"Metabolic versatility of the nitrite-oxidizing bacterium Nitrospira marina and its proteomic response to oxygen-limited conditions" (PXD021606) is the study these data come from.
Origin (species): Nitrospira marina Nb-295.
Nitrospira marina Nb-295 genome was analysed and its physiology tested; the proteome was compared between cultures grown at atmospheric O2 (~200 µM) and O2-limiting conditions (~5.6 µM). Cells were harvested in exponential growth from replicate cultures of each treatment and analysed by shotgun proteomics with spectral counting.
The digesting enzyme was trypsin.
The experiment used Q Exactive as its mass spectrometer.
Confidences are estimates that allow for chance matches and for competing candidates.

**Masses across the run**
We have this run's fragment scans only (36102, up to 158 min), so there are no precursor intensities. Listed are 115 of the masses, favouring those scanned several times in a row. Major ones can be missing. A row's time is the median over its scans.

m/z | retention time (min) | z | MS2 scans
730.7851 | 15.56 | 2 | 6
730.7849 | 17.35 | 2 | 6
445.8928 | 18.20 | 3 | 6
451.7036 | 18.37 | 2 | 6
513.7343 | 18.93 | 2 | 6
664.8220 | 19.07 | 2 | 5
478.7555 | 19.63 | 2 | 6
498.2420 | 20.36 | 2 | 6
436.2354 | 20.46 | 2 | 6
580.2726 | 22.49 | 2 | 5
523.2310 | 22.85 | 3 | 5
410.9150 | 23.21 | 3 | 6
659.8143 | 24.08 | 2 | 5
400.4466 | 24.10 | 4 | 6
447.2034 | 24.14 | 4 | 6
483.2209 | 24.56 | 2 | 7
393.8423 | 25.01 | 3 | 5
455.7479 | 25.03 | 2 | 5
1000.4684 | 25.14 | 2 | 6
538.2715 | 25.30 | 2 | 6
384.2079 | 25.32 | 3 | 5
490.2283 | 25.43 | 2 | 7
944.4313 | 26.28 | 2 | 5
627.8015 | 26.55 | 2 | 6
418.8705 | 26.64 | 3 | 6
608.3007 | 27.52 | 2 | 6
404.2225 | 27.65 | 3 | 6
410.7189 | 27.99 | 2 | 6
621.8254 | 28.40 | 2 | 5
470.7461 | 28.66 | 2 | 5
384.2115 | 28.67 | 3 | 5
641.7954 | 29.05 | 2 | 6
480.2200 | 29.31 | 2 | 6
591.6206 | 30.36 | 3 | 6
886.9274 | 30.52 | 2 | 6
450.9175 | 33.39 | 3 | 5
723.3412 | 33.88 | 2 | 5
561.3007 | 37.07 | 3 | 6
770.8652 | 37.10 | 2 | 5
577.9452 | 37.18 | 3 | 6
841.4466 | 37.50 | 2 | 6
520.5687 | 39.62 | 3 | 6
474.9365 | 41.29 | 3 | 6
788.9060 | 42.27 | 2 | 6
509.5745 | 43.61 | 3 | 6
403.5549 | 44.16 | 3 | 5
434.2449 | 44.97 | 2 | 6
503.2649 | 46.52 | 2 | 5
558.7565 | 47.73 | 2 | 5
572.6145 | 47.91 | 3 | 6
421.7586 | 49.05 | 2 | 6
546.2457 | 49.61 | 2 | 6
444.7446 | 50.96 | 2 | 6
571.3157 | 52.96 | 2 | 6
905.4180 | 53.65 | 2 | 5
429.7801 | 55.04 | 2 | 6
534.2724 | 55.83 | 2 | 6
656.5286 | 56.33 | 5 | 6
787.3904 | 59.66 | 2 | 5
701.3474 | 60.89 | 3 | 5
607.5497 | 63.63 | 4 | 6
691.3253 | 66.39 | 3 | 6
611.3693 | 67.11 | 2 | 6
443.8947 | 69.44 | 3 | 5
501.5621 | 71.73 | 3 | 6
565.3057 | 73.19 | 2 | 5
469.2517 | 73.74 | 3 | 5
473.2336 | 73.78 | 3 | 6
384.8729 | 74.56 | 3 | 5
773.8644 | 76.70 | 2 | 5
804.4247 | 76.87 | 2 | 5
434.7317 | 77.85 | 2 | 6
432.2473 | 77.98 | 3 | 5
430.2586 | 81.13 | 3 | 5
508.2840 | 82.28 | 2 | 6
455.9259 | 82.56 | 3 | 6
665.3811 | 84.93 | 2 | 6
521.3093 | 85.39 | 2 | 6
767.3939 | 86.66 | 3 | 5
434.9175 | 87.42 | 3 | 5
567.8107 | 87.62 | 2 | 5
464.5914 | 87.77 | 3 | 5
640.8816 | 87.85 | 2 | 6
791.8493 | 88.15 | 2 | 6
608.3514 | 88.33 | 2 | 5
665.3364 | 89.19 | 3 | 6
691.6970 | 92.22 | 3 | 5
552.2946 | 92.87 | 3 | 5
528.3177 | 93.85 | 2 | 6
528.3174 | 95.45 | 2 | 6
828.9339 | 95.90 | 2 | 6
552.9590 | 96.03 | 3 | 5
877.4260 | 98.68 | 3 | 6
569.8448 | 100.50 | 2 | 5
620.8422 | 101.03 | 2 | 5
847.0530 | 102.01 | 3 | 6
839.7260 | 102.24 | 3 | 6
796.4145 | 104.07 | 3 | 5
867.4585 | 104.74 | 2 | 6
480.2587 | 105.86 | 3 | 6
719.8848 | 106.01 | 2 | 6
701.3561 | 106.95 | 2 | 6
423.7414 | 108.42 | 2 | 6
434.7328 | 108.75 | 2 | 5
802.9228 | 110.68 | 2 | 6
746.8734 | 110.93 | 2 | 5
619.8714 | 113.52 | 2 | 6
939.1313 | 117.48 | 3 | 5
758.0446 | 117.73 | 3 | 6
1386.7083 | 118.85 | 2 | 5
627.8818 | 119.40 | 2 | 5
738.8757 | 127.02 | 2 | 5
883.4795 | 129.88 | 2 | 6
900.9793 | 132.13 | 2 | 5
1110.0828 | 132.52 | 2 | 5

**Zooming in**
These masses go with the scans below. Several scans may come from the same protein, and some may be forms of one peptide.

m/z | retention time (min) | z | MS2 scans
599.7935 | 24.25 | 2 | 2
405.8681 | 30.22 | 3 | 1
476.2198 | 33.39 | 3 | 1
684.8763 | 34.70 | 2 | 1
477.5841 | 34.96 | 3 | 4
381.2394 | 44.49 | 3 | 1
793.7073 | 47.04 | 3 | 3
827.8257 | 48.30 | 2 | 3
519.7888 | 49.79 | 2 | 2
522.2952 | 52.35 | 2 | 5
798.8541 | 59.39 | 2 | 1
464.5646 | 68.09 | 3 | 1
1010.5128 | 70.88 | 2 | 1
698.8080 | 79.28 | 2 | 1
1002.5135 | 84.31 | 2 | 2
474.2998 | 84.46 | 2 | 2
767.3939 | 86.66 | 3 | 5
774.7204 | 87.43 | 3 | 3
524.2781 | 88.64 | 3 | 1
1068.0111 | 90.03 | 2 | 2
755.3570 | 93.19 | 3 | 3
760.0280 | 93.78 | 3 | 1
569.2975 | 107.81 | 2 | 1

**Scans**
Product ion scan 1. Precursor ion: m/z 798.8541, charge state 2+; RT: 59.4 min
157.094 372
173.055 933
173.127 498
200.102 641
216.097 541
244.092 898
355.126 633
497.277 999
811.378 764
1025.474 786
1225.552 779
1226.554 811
Hits:
1. DGAQAEDVSFSVEDK (0.90)
Source protein: Citramalate synthase (NIDE4110, D8P8E7, Nitrospira defluvii)
Matched peaks: {"b_2": 173.055, "AQ internal": 200.102, "a_3": 216.097, "b_3": 244.092, "b_4-NH3": 355.126, "y_7": 811.378, "y_9": 1025.474, "y_11": 1225.552, "y_11 13C": 1226.554}

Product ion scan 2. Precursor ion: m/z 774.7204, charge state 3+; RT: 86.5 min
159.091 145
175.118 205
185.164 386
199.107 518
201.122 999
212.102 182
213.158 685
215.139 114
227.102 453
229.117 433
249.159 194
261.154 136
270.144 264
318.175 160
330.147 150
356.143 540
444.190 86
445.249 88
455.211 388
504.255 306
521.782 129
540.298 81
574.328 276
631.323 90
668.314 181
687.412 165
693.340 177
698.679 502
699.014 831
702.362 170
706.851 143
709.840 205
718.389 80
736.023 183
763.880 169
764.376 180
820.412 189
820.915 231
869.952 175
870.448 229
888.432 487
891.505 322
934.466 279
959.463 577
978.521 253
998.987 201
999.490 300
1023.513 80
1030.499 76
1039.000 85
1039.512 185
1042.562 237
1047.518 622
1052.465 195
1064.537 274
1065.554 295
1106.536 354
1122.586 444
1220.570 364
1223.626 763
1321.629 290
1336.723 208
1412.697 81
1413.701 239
Hits: not identified

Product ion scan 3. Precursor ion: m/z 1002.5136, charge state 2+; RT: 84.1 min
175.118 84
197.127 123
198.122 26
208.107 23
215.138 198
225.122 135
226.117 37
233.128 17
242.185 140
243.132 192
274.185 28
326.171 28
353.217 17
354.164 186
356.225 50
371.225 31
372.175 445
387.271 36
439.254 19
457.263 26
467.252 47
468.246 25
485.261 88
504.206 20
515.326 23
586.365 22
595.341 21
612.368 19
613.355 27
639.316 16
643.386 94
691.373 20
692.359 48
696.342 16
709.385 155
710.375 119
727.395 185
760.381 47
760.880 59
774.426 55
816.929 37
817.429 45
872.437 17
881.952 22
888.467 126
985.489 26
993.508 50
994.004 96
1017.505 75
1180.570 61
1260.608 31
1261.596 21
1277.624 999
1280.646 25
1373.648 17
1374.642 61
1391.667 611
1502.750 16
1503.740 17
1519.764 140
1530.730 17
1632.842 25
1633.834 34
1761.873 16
Hits:
1. E[Methyl]VELKNPYENMGAQLVR (0.90)
Source protein: Chaperonin GroEL (groEL, A0A0K2G9S5, Nitrospira moscoviensis)
Matched peaks: {"y_1": 175.118, "a_2": 215.138, "b_2-H2O": 225.122, "LK internal": 242.185, "b_2": 243.132, "y_2": 274.185, "ELK-H2O internal": 353.217, "b_3-H2O": 354.164, "LKN internal": 356.225, "ELK internal": 371.225, "b_3": 372.175, "y_3": 387.271, "a_4": 457.263, "b_4-H2O": 467.252, "b_4": 485.261, "NPYE internal": 504.206, "y_4": 515.326, "y_5": 586.365, "b_5-H2O": 595.341, "b_5": 613.355, "y_11^2": 639.316, "y_6": 643.386, "y_12^2": 696.342, "b_6-H2O": 709.385, "b_6-NH3": 710.375, "b_6": 727.395, "y_13^2": 760.381, "y_13^2 13C": 760.880, "y_7": 774.426, "y_14^2": 816.929, "y_14^2 13C": 817.429, "y_15-H2O^2": 872.437, "y_8": 888.467, "p-H2O^2": 993.508, "p-NH3^2": 994.004, "y_9": 1017.505, "y_10": 1180.570, "y_11-NH3": 1260.608, "y_11": 1277.624, "y_12-H2O": 1373.648, "y_12-NH3": 1374.642, "y_12": 1391.667, "y_13-NH3": 1502.750, "y_13": 1519.764, "y_14": 1632.842, "y_14 13C": 1633.834, "y_15": 1761.873}

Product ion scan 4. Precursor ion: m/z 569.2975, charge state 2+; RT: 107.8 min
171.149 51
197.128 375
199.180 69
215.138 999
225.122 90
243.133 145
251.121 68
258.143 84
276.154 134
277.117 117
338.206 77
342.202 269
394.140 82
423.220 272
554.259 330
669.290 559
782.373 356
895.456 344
Hits:
1. EILLDMFEK (0.99)
Source protein: NADH-quinone oxidoreductase subunit C/D 2 (nuoC, A0ABM8QJG4, Nitrospira defluvii)
Matched peaks: {"a_2": 215.138, "b_2-H2O": 225.122, "b_2": 243.133, "y_2-H2O": 258.143, "y_2": 276.154, "FE internal": 277.117, "b_3-H2O": 338.206, "LLD internal": 342.202, "DMF internal": 394.140, "y_3": 423.220, "y_4": 554.259, "y_5": 669.290, "y_6": 782.373, "y_7": 895.456}

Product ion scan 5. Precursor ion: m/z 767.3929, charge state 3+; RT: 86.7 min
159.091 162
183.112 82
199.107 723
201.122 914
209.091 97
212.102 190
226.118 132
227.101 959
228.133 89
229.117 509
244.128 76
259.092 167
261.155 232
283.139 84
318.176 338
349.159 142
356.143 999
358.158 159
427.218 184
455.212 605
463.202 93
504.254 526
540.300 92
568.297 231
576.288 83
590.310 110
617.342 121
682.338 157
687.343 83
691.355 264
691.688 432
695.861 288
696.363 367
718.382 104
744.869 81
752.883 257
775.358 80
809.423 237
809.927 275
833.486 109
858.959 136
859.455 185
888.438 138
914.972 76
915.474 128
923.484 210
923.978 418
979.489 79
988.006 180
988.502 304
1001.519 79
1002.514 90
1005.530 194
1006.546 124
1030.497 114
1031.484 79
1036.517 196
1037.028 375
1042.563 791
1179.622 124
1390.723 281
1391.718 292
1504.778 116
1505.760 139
Hits:
1. IDPEEVINPNHPNLTIWGNK (0.99)
Source protein: 2-oxoglutarate:ferredoxin oxidoreductase delta subunit (forD, A0A0K2G932, Nitrospira moscoviensis)
Matched peaks: {"imm(W)": 159.091, "PE-CO internal": 199.107, "a_2": 201.122, "PE-H2O internal": 209.091, "NP internal": 212.102, "PE internal": 227.101, "IN internal": 228.133, "b_2": 229.117, "y_2-NH3": 244.128, "EE internal": 259.092, "y_2": 261.155, "y_3": 318.176, "PNH internal": 349.159, "PEE internal": 356.143, "EEV internal": 358.158, "a_4": 427.218, "b_4": 455.212, "NPNH internal": 463.202, "y_4": 504.254, "PEEVI internal": 568.297, "y_10^2": 590.310, "y_5": 617.342, "PEEVIN internal": 682.338, "y_12-NH3^2": 687.343, "y_18^3": 691.355, "y_18^3 13C": 691.688, "y_12^2": 695.861, "y_12^2 13C": 696.363, "y_6": 718.382, "y_13^2": 752.883, "y_14^2": 809.423, "y_14^2 13C": 809.927, "y_15^2": 858.959, "y_15^2 13C": 859.455, "y_16-NH3^2": 914.972, "y_16-NH3^2 13C": 915.474, "y_16^2": 923.484, "y_16^2 13C": 923.978, "y_17-NH3^2": 979.489, "y_17^2": 988.006, "y_17^2 13C": 988.502, "y_18^2": 1036.517, "y_18^2 13C": 1037.028, "y_9": 1042.563, "y_10": 1179.622, "y_12": 1390.723, "y_12 13C": 1391.718}

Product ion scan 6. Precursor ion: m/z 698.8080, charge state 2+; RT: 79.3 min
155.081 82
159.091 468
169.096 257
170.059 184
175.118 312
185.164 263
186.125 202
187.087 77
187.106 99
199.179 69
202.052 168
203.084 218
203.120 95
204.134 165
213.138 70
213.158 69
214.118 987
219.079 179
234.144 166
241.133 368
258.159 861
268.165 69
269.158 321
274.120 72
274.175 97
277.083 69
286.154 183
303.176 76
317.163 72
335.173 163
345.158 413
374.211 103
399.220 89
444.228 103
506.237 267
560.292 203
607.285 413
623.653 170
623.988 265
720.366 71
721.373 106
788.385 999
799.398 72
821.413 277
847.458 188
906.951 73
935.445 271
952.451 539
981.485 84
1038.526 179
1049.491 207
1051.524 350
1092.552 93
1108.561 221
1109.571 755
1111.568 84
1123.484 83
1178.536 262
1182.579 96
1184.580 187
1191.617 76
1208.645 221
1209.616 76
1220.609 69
Hits:
1. AM[Oxidation]ENFPMWAGAR (0.99)
Source protein: Pyruvate:ferredoxin oxidoreductase, alpha subunit (NSPZN2_10338, A0ABM8QEV7, Nitrospira defluvii)
Matched peaks: {"b_2-CH4SO": 155.081, "imm(W)": 159.091, "y_1": 175.118, "b_2": 219.079, "y_3-NH3": 286.154, "y_3": 303.176, "y_4": 374.211, "y_5": 560.292, "y_7": 788.385, "y_8": 935.445, "y_9": 1049.491, "y_10": 1178.536}

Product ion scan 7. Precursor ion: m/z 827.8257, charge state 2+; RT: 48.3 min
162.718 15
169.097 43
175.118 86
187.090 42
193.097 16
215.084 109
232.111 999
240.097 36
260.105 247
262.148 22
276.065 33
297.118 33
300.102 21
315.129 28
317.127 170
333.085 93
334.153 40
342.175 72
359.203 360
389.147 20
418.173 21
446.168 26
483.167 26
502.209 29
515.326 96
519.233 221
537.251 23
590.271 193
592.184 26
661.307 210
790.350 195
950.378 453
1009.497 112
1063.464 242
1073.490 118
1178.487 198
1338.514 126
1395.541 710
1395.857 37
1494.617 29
Hits:
1. C[Carbamidomethyl]VGC[Carbamidomethyl]DLC[Carbamidomethyl]EAAC[Carbamidomethyl]PSR (0.99)
Source protein: NADH-quinone oxidoreductase subunit I (nuoI, A0A0K2G8Q5, Nitrospira moscoviensis)
Matched peaks: {"y_1": 175.118, "a_2": 232.111, "b_2": 260.105, "y_2": 262.148, "C[Carbamidomethyl]D internal": 276.065, "b_3": 317.127, "GC[Carbamidomethyl]D internal": 333.085, "y_3-NH3": 342.175, "y_3": 359.203, "C[Carbamidomethyl]DL internal": 389.147, "GC[Carbamidomethyl]DL internal": 446.168, "y_4-NH3": 502.209, "y_4": 519.233, "y_5": 590.271, "b_5": 592.184, "y_6": 661.307, "y_7": 790.350, "y_8": 950.378, "y_9": 1063.464, "y_10": 1178.487, "y_11": 1338.514, "y_12": 1395.541, "y_13": 1494.617}

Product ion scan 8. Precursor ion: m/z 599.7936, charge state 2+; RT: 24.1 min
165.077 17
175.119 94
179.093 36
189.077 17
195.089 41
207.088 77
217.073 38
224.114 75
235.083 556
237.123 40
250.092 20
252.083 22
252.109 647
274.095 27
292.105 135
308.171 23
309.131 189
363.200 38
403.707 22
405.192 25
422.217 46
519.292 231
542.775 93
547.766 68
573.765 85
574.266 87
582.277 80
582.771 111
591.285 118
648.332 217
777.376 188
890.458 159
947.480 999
Hits:
1. NHGLEEGVSTR (0.99)
Source protein: Protein CbbQ (cbbQ, A0A0K2GIM7, Nitrospira moscoviensis)
Matched peaks: {"y_1": 175.119, "HG internal": 195.089, "a_2": 224.114, "b_2-NH3": 235.083, "b_2": 252.109, "b_3-NH3": 292.105, "HGL internal": 308.171, "b_3": 309.131, "y_3": 363.200, "b_4-NH3": 405.192, "b_4": 422.217, "y_5": 519.292, "y_10^2": 542.775, "p-NH3^2": 591.285, "y_6": 648.332, "y_7": 777.376, "y_8": 890.458, "y_9": 947.480}

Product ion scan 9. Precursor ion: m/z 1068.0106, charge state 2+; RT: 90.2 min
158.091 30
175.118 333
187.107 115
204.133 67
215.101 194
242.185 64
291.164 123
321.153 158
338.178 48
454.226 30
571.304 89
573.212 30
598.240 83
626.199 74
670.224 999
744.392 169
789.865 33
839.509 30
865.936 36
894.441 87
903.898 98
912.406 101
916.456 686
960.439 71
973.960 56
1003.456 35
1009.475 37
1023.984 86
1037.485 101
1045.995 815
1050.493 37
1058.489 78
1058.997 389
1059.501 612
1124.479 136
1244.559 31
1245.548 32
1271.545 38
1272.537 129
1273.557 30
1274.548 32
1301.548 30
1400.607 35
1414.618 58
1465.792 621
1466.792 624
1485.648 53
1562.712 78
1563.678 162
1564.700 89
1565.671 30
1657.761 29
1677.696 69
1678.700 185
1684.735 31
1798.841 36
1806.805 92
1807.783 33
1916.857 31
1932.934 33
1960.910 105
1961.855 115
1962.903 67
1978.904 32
Hits: no reliable match

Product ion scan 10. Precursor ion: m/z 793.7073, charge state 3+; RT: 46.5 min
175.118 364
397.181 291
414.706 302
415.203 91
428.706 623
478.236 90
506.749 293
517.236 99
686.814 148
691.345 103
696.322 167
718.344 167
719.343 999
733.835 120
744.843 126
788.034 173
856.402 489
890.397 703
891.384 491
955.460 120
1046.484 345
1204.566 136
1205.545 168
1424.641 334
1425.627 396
Hits: unassigned

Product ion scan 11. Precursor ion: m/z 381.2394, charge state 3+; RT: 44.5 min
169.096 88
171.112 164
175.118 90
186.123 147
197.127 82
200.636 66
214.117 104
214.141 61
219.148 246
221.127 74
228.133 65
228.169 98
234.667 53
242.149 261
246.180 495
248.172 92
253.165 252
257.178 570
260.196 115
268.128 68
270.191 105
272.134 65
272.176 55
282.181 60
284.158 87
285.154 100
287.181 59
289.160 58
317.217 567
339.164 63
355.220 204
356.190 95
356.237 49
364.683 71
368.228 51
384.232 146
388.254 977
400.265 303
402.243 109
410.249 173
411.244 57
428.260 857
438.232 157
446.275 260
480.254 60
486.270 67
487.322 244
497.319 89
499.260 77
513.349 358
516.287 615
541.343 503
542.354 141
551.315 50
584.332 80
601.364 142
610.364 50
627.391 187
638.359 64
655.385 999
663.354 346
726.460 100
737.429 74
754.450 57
Hits:
1. LRGTLNVAAVK (0.99)
Source protein: Chaperonin GroEL (groEL, A0A0K2G9S5, Nitrospira moscoviensis)
Matched peaks: {"VA internal": 171.112, "NV-CO internal": 186.123, "NV internal": 214.117, "LN internal": 228.133, "y_2-H2O": 228.169, "VAA internal": 242.149, "y_2": 246.180, "b_2-NH3": 253.165, "b_2": 270.191, "NVA internal": 285.154, "y_3": 317.217, "NVAA internal": 356.190, "y_4": 388.254, "a_4": 400.265, "b_4-H2O": 410.249, "b_4": 428.260, "y_5": 487.322, "a_5": 513.349, "b_5": 541.343, "y_6-NH3": 584.332, "y_6": 601.364, "a_6": 627.391, "b_6-NH3": 638.359, "b_6": 655.385, "a_7": 726.460, "b_7-NH3": 737.429, "b_7": 754.450}

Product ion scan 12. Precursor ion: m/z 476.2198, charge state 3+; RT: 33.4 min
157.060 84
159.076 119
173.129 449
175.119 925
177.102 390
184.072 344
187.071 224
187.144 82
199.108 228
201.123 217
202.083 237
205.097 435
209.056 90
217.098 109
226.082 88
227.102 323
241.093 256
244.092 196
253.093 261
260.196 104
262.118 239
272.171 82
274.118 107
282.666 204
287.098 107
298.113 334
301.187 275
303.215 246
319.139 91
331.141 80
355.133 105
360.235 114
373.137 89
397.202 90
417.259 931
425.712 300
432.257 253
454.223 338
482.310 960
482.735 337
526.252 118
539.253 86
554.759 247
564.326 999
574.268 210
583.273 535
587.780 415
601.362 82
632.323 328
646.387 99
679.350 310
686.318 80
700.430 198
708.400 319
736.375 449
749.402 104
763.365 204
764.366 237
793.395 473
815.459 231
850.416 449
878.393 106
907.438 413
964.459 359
Hits:
1. AGVLSNGHGNGSGNDA (0.45)
2. something unlisted (0.55)
Source protein: Putative Sulfite reductase, contains SirA-like domain (Modular protein) (NIDE0407, D8PAC5, Nitrospira defluvii), if the peptide is right
Matched peaks: {"y_2-H2O": 187.071, "b_9^2": 397.202, "b_10^2": 454.223, "b_11^2": 482.735, "b_12^2": 526.252, "b_13^2": 554.759, "b_8": 736.375, "b_9": 793.395, "b_10": 907.438, "b_11": 964.459}

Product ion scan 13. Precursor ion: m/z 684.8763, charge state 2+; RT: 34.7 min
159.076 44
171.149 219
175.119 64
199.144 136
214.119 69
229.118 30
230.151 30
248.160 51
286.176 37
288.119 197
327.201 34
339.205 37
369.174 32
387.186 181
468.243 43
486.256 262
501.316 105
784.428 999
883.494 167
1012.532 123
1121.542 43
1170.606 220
Hits:
1. VVSAEVPGEPTKR (0.99)
Source protein: NADH-quinone oxidoreductase subunit I (nuoI, A0A0K2G8Q5, Nitrospira moscoviensis)
Matched peaks: {"SA internal": 159.076, "a_2": 171.149, "y_1": 175.119, "b_2": 199.144, "EV internal": 229.118, "TK internal": 230.151, "b_3": 286.176, "SAE internal": 288.119, "PTK internal": 327.201, "b_4-H2O": 339.205, "VSAE internal": 387.186, "b_5-H2O": 468.243, "b_5": 486.256, "y_4": 501.316, "y_7": 784.428, "y_8": 883.494, "y_9": 1012.532, "y_11": 1170.606}

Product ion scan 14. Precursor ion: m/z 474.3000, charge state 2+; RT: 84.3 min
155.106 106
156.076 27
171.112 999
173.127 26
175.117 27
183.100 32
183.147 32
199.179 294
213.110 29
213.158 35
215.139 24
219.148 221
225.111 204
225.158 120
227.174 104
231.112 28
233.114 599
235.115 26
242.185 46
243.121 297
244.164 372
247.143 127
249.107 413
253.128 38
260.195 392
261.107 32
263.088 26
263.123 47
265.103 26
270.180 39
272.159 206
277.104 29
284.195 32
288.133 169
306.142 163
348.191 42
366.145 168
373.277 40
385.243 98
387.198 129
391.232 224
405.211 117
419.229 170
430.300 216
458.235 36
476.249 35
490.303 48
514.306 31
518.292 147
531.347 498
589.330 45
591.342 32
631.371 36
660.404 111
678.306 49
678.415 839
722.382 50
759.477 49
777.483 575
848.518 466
Hits:
1. VAVFTGLLK (0.50)
2. VAVFTGILK (0.50)
Mass alone cannot separate the I and L versions.
Source protein: Putative Peptidase M48, Ste24p (NITMOv2_4231, A0A0K2GI38, Nitrospira moscoviensis)
Matched peaks (first sequence): {"b_2": 171.112, "LL-CO internal": 199.179, "VF-CO internal": 219.148, "LL internal": 227.174, "a_3": 242.185, "VF internal": 247.143, "y_2": 260.195, "b_3": 270.180, "TGL internal": 272.159, "GLL internal": 284.195, "FTG-H2O internal": 288.133, "FTG internal": 306.142, "VFT internal": 348.191, "y_3": 373.277, "TGLL internal": 385.243, "VFTG internal": 405.211, "AVFT internal": 419.229, "y_4": 430.300, "a_5": 490.303, "b_5": 518.292, "y_5": 531.347, "y_6-H2O": 660.404, "y_6": 678.415, "y_7-H2O": 759.477, "y_7": 777.483, "y_8": 848.518}

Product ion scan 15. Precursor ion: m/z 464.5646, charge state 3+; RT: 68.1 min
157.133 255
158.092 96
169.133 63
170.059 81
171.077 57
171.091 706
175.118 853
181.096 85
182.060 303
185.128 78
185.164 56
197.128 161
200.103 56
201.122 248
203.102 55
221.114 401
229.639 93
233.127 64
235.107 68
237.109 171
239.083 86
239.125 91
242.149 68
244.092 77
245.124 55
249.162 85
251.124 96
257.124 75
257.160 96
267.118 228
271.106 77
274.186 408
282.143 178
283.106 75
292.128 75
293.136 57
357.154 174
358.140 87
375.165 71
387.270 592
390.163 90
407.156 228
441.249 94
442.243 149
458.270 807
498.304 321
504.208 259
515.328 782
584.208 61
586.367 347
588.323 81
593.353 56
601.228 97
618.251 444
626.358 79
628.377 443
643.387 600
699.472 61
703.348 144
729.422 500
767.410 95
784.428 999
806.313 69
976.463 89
Relative to scan 3, this peptide measures about 612.34 Da lighter. Shared peaks include that scan's y_1, y_2, y_3, y_4, y_5 and y_6.
Hits:
1. NPYENMGAQLVR (0.99)
Source protein: Chaperonin GroEL (groEL, A0A0K2G9S5, Nitrospira moscoviensis)
Matched peaks: {"y_1-NH3": 158.092, "y_1": 175.118, "GAQ internal": 257.124, "y_2-NH3": 257.160, "y_2": 274.186, "b_3-H2O": 357.154, "b_3-NH3": 358.140, "b_3": 375.165, "y_3": 387.270, "PYE internal": 390.163, "YEN internal": 407.156, "y_4-NH3": 498.304, "b_4": 504.208, "y_4": 515.328, "y_5": 586.367, "b_5-NH3": 601.228, "b_5": 618.251, "y_6-NH3": 626.358, "y_6": 643.387, "b_7": 806.313}

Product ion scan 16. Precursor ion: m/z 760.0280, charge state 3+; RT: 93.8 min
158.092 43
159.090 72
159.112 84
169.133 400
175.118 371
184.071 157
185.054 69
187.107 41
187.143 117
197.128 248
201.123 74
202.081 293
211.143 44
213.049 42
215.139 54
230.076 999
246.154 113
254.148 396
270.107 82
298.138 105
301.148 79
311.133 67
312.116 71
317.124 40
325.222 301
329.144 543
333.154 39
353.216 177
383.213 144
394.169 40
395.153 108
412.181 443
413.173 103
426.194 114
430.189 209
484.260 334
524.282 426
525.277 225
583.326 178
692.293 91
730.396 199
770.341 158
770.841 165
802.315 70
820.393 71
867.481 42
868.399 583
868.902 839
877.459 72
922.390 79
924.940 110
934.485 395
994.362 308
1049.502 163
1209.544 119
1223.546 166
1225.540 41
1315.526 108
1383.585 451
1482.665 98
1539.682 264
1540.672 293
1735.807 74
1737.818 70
Hits:
1. NDVTLPVGVC[Carbamidomethyl]C[Propionamide]DGFFVTHAR (0.90)
Source protein: Pyruvate:ferredoxin oxidoreductase alpha subunit (forA, A0A0K2G835, Nitrospira moscoviensis)
Matched peaks: {"y_1-NH3": 158.092, "PV-CO internal": 169.133, "y_1": 175.118, "TL-CO internal": 187.143, "PV internal": 197.128, "VT internal": 201.123, "a_2": 202.081, "LP internal": 211.143, "b_2-NH3": 213.049, "TL internal": 215.139, "b_2": 230.076, "y_2": 246.154, "PVG internal": 254.148, "a_3": 301.148, "b_3-H2O": 311.133, "b_3-NH3": 312.116, "GVC[Carbamidomethyl] internal": 317.124, "b_3": 329.144, "PVGV internal": 353.216, "y_3": 383.213, "b_4-H2O": 412.181, "b_4": 430.189, "y_4": 484.260, "y_5": 583.326, "y_11^2": 692.293, "y_6": 730.396, "y_13^2": 770.341, "y_13^2 13C": 770.841, "y_15^2": 868.399, "y_15^2 13C": 868.902, "y_7": 877.459, "y_16^2": 924.940, "y_8": 934.485, "y_9": 1049.502, "y_10": 1223.546, "y_11": 1383.585, "y_12": 1482.665, "y_13": 1539.682, "y_15": 1735.807}

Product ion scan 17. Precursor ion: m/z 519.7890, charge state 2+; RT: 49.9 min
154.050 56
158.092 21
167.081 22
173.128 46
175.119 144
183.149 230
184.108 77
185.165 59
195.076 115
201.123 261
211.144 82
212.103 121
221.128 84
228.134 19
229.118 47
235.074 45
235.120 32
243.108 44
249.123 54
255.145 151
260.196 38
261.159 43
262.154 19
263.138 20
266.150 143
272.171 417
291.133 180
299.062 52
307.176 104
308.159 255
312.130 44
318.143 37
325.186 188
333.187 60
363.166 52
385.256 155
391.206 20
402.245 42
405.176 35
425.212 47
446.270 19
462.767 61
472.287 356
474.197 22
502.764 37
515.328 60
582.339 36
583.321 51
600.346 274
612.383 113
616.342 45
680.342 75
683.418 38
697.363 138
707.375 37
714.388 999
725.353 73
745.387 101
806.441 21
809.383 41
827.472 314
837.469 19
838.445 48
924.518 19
Hits:
1. NPLNQSLPR (0.99)
Source protein: Putative Sulfite reductase, contains SirA-like domain (Modular protein) (NIDE0407, D8PAC5, Nitrospira defluvii)
Matched peaks: {"y_1-NH3": 158.092, "SL-CO internal": 173.128, "y_1": 175.119, "PL-CO internal": 183.149, "a_2": 184.108, "b_2-NH3": 195.076, "SL internal": 201.123, "PL internal": 211.144, "b_2": 212.103, "y_4-NH3^2": 228.134, "NQ internal": 243.108, "y_2-NH3": 255.145, "y_2": 272.171, "b_3-H2O": 307.176, "b_3-NH3": 308.159, "b_3": 325.186, "y_3": 385.256, "y_8^2": 462.767, "y_4": 472.287, "y_5-H2O": 582.339, "y_5-NH3": 583.321, "y_5": 600.346, "y_6-NH3": 697.363, "y_6": 714.388, "y_7": 827.472, "y_8": 924.518}

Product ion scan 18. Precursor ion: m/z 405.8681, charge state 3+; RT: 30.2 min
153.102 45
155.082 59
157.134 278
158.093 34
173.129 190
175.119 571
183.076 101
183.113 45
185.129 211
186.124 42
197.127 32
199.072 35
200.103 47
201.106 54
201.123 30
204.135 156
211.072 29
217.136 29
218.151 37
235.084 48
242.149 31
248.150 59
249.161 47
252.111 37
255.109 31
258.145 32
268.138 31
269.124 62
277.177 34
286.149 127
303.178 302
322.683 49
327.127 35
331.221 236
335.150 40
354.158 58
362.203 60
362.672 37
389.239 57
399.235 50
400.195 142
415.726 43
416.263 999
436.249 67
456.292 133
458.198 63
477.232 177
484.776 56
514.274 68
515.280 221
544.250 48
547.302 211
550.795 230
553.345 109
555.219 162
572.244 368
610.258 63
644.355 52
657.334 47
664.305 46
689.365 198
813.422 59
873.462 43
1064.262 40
Hits:
1. GDERNPMLQR (0.98)
Source protein: Threonine--tRNA ligase (thrS, A0A0K2G831, Nitrospira moscoviensis)
Matched peaks: {"y_1-NH3": 158.093, "y_1": 175.119, "LQ internal": 242.149, "y_2-NH3": 286.149, "y_2": 303.178, "y_5^2": 322.683, "b_6^2": 335.150, "y_3-NH3": 399.235, "p-NH3^3": 400.195, "y_3": 416.263, "b_4": 458.198, "a_5": 544.250, "y_4": 547.302, "b_5-NH3": 555.219, "b_5": 572.244, "y_5": 644.355}

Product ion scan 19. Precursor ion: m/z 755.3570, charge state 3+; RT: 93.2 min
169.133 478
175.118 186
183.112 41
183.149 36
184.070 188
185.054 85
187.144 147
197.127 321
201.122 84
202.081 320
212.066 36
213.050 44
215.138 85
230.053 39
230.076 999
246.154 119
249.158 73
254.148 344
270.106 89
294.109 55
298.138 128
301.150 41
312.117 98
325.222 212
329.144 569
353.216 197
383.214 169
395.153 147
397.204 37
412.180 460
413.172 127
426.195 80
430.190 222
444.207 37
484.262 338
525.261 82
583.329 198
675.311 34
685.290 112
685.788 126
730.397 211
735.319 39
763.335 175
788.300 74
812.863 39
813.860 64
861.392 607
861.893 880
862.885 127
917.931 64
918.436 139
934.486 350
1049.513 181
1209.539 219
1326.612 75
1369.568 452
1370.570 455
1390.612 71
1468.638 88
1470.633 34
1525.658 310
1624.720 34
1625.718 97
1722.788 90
Against scan 16, this peptide measures about 14.01 Da lighter. The peaks in common include scan 16's y_1, y_2, y_3, y_4, y_5, y_6, y_8 and y_9. Shifted by that mass, divided by the ion's charge: scan 16's y_10 to 1209.539, y_11 to 1369.568, y_11^2 to 685.290, y_12 to 1468.638, y_13 to 1525.658.
Hits:
1. NDVTLPVGVC[Carbamidomethyl]C[Carbamidomethyl]DGFFVTHAR (0.99)
Source protein: Pyruvate:ferredoxin oxidoreductase alpha subunit (forA, A0A0K2G835, Nitrospira moscoviensis)
Matched peaks: {"PV-CO internal": 169.133, "y_1": 175.118, "VT-H2O internal": 183.112, "TL-CO internal": 187.144, "PV internal": 197.127, "VT internal": 201.122, "a_2": 202.081, "b_2-H2O": 212.066, "b_2-NH3": 213.050, "TL internal": 215.138, "b_2": 230.076, "y_2": 246.154, "PVG internal": 254.148, "a_3": 301.150, "b_3-NH3": 312.117, "b_3": 329.144, "PVGV internal": 353.216, "y_3": 383.214, "b_4-H2O": 412.180, "b_4-NH3": 413.172, "b_4": 430.190, "y_4": 484.262, "y_9^2": 525.261, "y_5": 583.329, "y_11^2": 685.290, "y_11^2 13C": 685.788, "y_6": 730.397, "y_13^2": 763.335, "y_14^2": 812.863, "y_15^2": 861.392, "y_15^2 13C": 861.893, "y_16^2": 917.931, "y_16^2 13C": 918.436, "y_8": 934.486, "y_9": 1049.513, "y_10": 1209.539, "y_11": 1369.568, "b_13-NH3": 1370.570, "y_12": 1468.638, "y_13": 1525.658, "y_14": 1624.720}

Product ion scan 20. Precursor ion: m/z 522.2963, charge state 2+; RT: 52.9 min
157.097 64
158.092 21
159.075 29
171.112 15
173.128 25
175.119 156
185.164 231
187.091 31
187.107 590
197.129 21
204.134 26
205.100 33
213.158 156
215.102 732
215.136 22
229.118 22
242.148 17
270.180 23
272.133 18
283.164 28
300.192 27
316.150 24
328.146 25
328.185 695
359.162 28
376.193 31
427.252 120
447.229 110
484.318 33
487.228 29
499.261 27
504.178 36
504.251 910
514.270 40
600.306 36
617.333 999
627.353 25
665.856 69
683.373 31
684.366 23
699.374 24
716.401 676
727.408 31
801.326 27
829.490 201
Hits:
1. N[Deamidated]VIVIGASNR (0.98)
Source protein: Proteasome-associated ATPase (arc, A0A0K2GG68, Nitrospira moscoviensis)
Matched peaks: {"y_1-NH3": 158.092, "AS internal": 159.075, "IG internal": 171.112, "y_1": 175.119, "VI-CO internal": 185.164, "a_2": 187.107, "VI internal": 213.158, "b_2": 215.102, "IGA internal": 242.148, "VIG internal": 270.180, "y_2-NH3": 272.133, "a_3": 300.192, "b_3": 328.185, "y_3-NH3": 359.162, "y_3": 376.193, "b_4": 427.252, "y_4": 447.229, "y_5-NH3": 487.228, "y_5": 504.251, "y_6-NH3": 600.306, "y_6": 617.333, "y_7-NH3": 699.374, "y_7": 716.401, "y_8": 829.490}

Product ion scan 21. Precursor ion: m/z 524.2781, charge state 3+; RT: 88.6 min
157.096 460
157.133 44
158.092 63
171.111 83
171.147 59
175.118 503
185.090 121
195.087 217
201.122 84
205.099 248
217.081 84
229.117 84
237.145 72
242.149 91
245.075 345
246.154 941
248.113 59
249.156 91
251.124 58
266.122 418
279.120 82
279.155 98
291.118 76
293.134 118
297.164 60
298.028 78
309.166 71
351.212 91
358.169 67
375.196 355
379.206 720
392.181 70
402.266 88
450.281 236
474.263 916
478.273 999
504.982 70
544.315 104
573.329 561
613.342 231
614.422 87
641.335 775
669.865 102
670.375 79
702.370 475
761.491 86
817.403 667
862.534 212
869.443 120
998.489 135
Hits:
1. HGAIVYLDEVVEAR (0.99)
Source protein: Protein CbbQ (cbbQ, A0A0K2GIM7, Nitrospira moscoviensis)
Matched peaks: {"y_1-NH3": 158.092, "y_1": 175.118, "b_2": 195.087, "LD-CO internal": 201.122, "DE-CO internal": 217.081, "LD internal": 229.117, "GAI internal": 242.149, "DE internal": 245.075, "y_2": 246.154, "b_3-H2O": 248.113, "b_3": 266.122, "a_4": 351.212, "y_3-NH3": 358.169, "y_3": 375.196, "b_4": 379.206, "YLD internal": 392.181, "a_5": 450.281, "y_4": 474.263, "b_5": 478.273, "y_5": 573.329, "a_6": 613.342, "b_6": 641.335, "y_6": 702.370, "y_7": 817.403, "b_8": 869.443, "b_9": 998.489}

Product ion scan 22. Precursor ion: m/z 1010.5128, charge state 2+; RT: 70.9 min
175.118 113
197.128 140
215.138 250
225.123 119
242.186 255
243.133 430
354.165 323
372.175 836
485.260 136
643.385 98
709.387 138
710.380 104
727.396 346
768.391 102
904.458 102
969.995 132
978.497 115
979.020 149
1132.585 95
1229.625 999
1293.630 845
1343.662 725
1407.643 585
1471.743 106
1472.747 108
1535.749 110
Against scan 3, this peptide measures about 16.00 Da heavier. The peaks in common include that scan's b_2, b_3, b_4, b_6, y_1 and y_6. Shifted by that mass, divided by the ion's charge: scan 3's y_8 to 904.458, y_11 to 1293.630, y_12 to 1407.643, y_13 to 1535.749, y_13^2 to 768.391.
Hits:
1. E[Methyl]VELKNPYENM[Oxidation]GAQLVR (0.85)
2. something unlisted (0.15)
Source protein: Chaperonin GroEL (groEL, A0A0K2G9S5, Nitrospira moscoviensis)
Matched peaks: {"y_1": 175.118, "a_2": 215.138, "b_2-H2O": 225.123, "LK internal": 242.186, "b_2": 243.133, "b_3-H2O": 354.165, "b_3": 372.175, "b_4": 485.260, "y_6": 643.385, "b_6-H2O": 709.387, "b_6-NH3": 710.380, "b_6": 727.396, "y_13^2": 768.391, "y_8": 904.458, "y_11-CH4SO": 1229.625, "y_11": 1293.630, "y_12-CH4SO": 1343.662, "y_12": 1407.643, "y_13": 1535.749}

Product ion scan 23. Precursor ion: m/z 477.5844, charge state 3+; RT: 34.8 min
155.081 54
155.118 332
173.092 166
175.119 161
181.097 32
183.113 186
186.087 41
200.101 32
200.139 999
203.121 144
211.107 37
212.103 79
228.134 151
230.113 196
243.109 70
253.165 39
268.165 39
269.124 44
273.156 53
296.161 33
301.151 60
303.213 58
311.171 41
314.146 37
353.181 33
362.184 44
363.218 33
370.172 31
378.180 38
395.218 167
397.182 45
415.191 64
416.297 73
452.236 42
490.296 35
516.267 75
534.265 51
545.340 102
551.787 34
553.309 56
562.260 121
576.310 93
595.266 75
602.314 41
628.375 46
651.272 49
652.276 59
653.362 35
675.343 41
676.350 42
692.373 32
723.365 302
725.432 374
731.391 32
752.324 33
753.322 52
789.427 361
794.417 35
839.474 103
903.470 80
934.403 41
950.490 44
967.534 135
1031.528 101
Hits:
1. NITAGANPM[Oxidation]EIKR (0.99)
Source protein: Chaperonin GroEL (groEL, A0A0K2G9S5, Nitrospira moscoviensis)
Matched peaks: {"TA-H2O internal": 155.081, "TA internal": 173.092, "y_1": 175.119, "AN internal": 186.087, "AGA internal": 200.101, "a_2": 200.139, "b_2-NH3": 211.107, "NP internal": 212.103, "b_2": 228.134, "TAG internal": 230.113, "GAN internal": 243.109, "TAGA internal": 301.151, "y_2": 303.213, "b_3-H2O": 311.171, "AGAN internal": 314.146, "y_6-CH4SO^2": 363.218, "y_6^2": 395.218, "y_3": 416.297, "y_7^2": 452.236, "y_9^2": 516.267, "y_4": 545.340, "y_10^2": 551.787, "y_11^2": 602.314, "y_5-CH4SO": 628.375, "y_5-NH3": 675.343, "y_5": 692.373, "y_6-CH4SO": 725.432, "y_6": 789.427, "y_7-CH4SO": 839.474, "y_7": 903.470, "y_9-CH4SO": 967.534, "y_9": 1031.528}

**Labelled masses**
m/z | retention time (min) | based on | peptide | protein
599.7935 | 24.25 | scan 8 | NHGLEEGVSTR | cbbQ
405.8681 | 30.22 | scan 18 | GDERNPMLQR | thrS
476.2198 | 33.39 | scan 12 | AGVLSNGHGNGSGNDA (only a guess) | Putative Sulfite reductase, contains SirA-like domain (Modular protein) (D8PAC5), if the peptide is right
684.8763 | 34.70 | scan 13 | VVSAEVPGEPTKR | nuoI
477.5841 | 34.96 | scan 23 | NITAGANPM[Oxidation]EIKR | groEL
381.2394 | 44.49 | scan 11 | LRGTLNVAAVK | groEL
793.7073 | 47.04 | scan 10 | unknown | -
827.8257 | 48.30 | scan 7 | C[Carbamidomethyl]VGC[Carbamidomethyl]DLC[Carbamidomethyl]EAAC[Carbamidomethyl]PSR | nuoI
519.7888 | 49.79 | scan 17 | NPLNQSLPR | Putative Sulfite reductase, contains SirA-like domain (Modular protein) (D8PAC5)
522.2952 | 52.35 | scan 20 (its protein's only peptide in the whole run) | N[Deamidated]VIVIGASNR | arc (rests on one peptide)
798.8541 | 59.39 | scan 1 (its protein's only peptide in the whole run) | DGAQAEDVSFSVEDK | Citramalate synthase (D8P8E7) (rests on one peptide)
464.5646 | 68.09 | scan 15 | NPYENMGAQLVR | groEL
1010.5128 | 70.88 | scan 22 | E[Methyl]VELKNPYENM[Oxidation]GAQLVR | groEL
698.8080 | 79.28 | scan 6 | AM[Oxidation]ENFPMWAGAR | Pyruvate:ferredoxin oxidoreductase, alpha subunit (A0ABM8QEV7)
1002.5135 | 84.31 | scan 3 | E[Methyl]VELKNPYENMGAQLVR | groEL
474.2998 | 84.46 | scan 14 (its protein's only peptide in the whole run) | VAVFTGLLK (I or L uncertain) | Putative Peptidase M48, Ste24p (A0A0K2GI38) (rests on one peptide)
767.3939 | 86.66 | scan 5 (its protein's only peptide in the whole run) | IDPEEVINPNHPNLTIWGNK | forD (rests on one peptide)
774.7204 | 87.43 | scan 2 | unknown | -
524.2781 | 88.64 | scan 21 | HGAIVYLDEVVEAR | cbbQ
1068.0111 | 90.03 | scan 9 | unknown | -
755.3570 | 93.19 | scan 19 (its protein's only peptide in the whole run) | NDVTLPVGVC[Carbamidomethyl]C[Carbamidomethyl]DGFFVTHAR | forA (rests on one peptide)
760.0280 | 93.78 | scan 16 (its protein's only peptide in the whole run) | NDVTLPVGVC[Carbamidomethyl]C[Propionamide]DGFFVTHAR | forA (rests on one peptide)
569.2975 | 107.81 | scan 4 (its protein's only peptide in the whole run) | EILLDMFEK | nuoC (rests on one peptide)

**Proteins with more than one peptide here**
- Scans 3, 11, 15, 22 and 23: 4 peptides of Chaperonin GroEL (groEL, A0A0K2G9S5, Nitrospira moscoviensis). These scans cover residues 58-74, 105-117 and 266-276 of its 545 residues.
- Scans 7 and 13: 2 peptides of NADH-quinone oxidoreductase subunit I (nuoI, A0A0K2G8Q5, Nitrospira moscoviensis). These scans cover residues 66-79 and 83-95 of its 182 residues.
- Scans 8 and 21: 2 peptides of Protein CbbQ (cbbQ, A0A0K2GIM7, Nitrospira moscoviensis). These scans cover residues 104-117 and 217-227 of its 272 residues.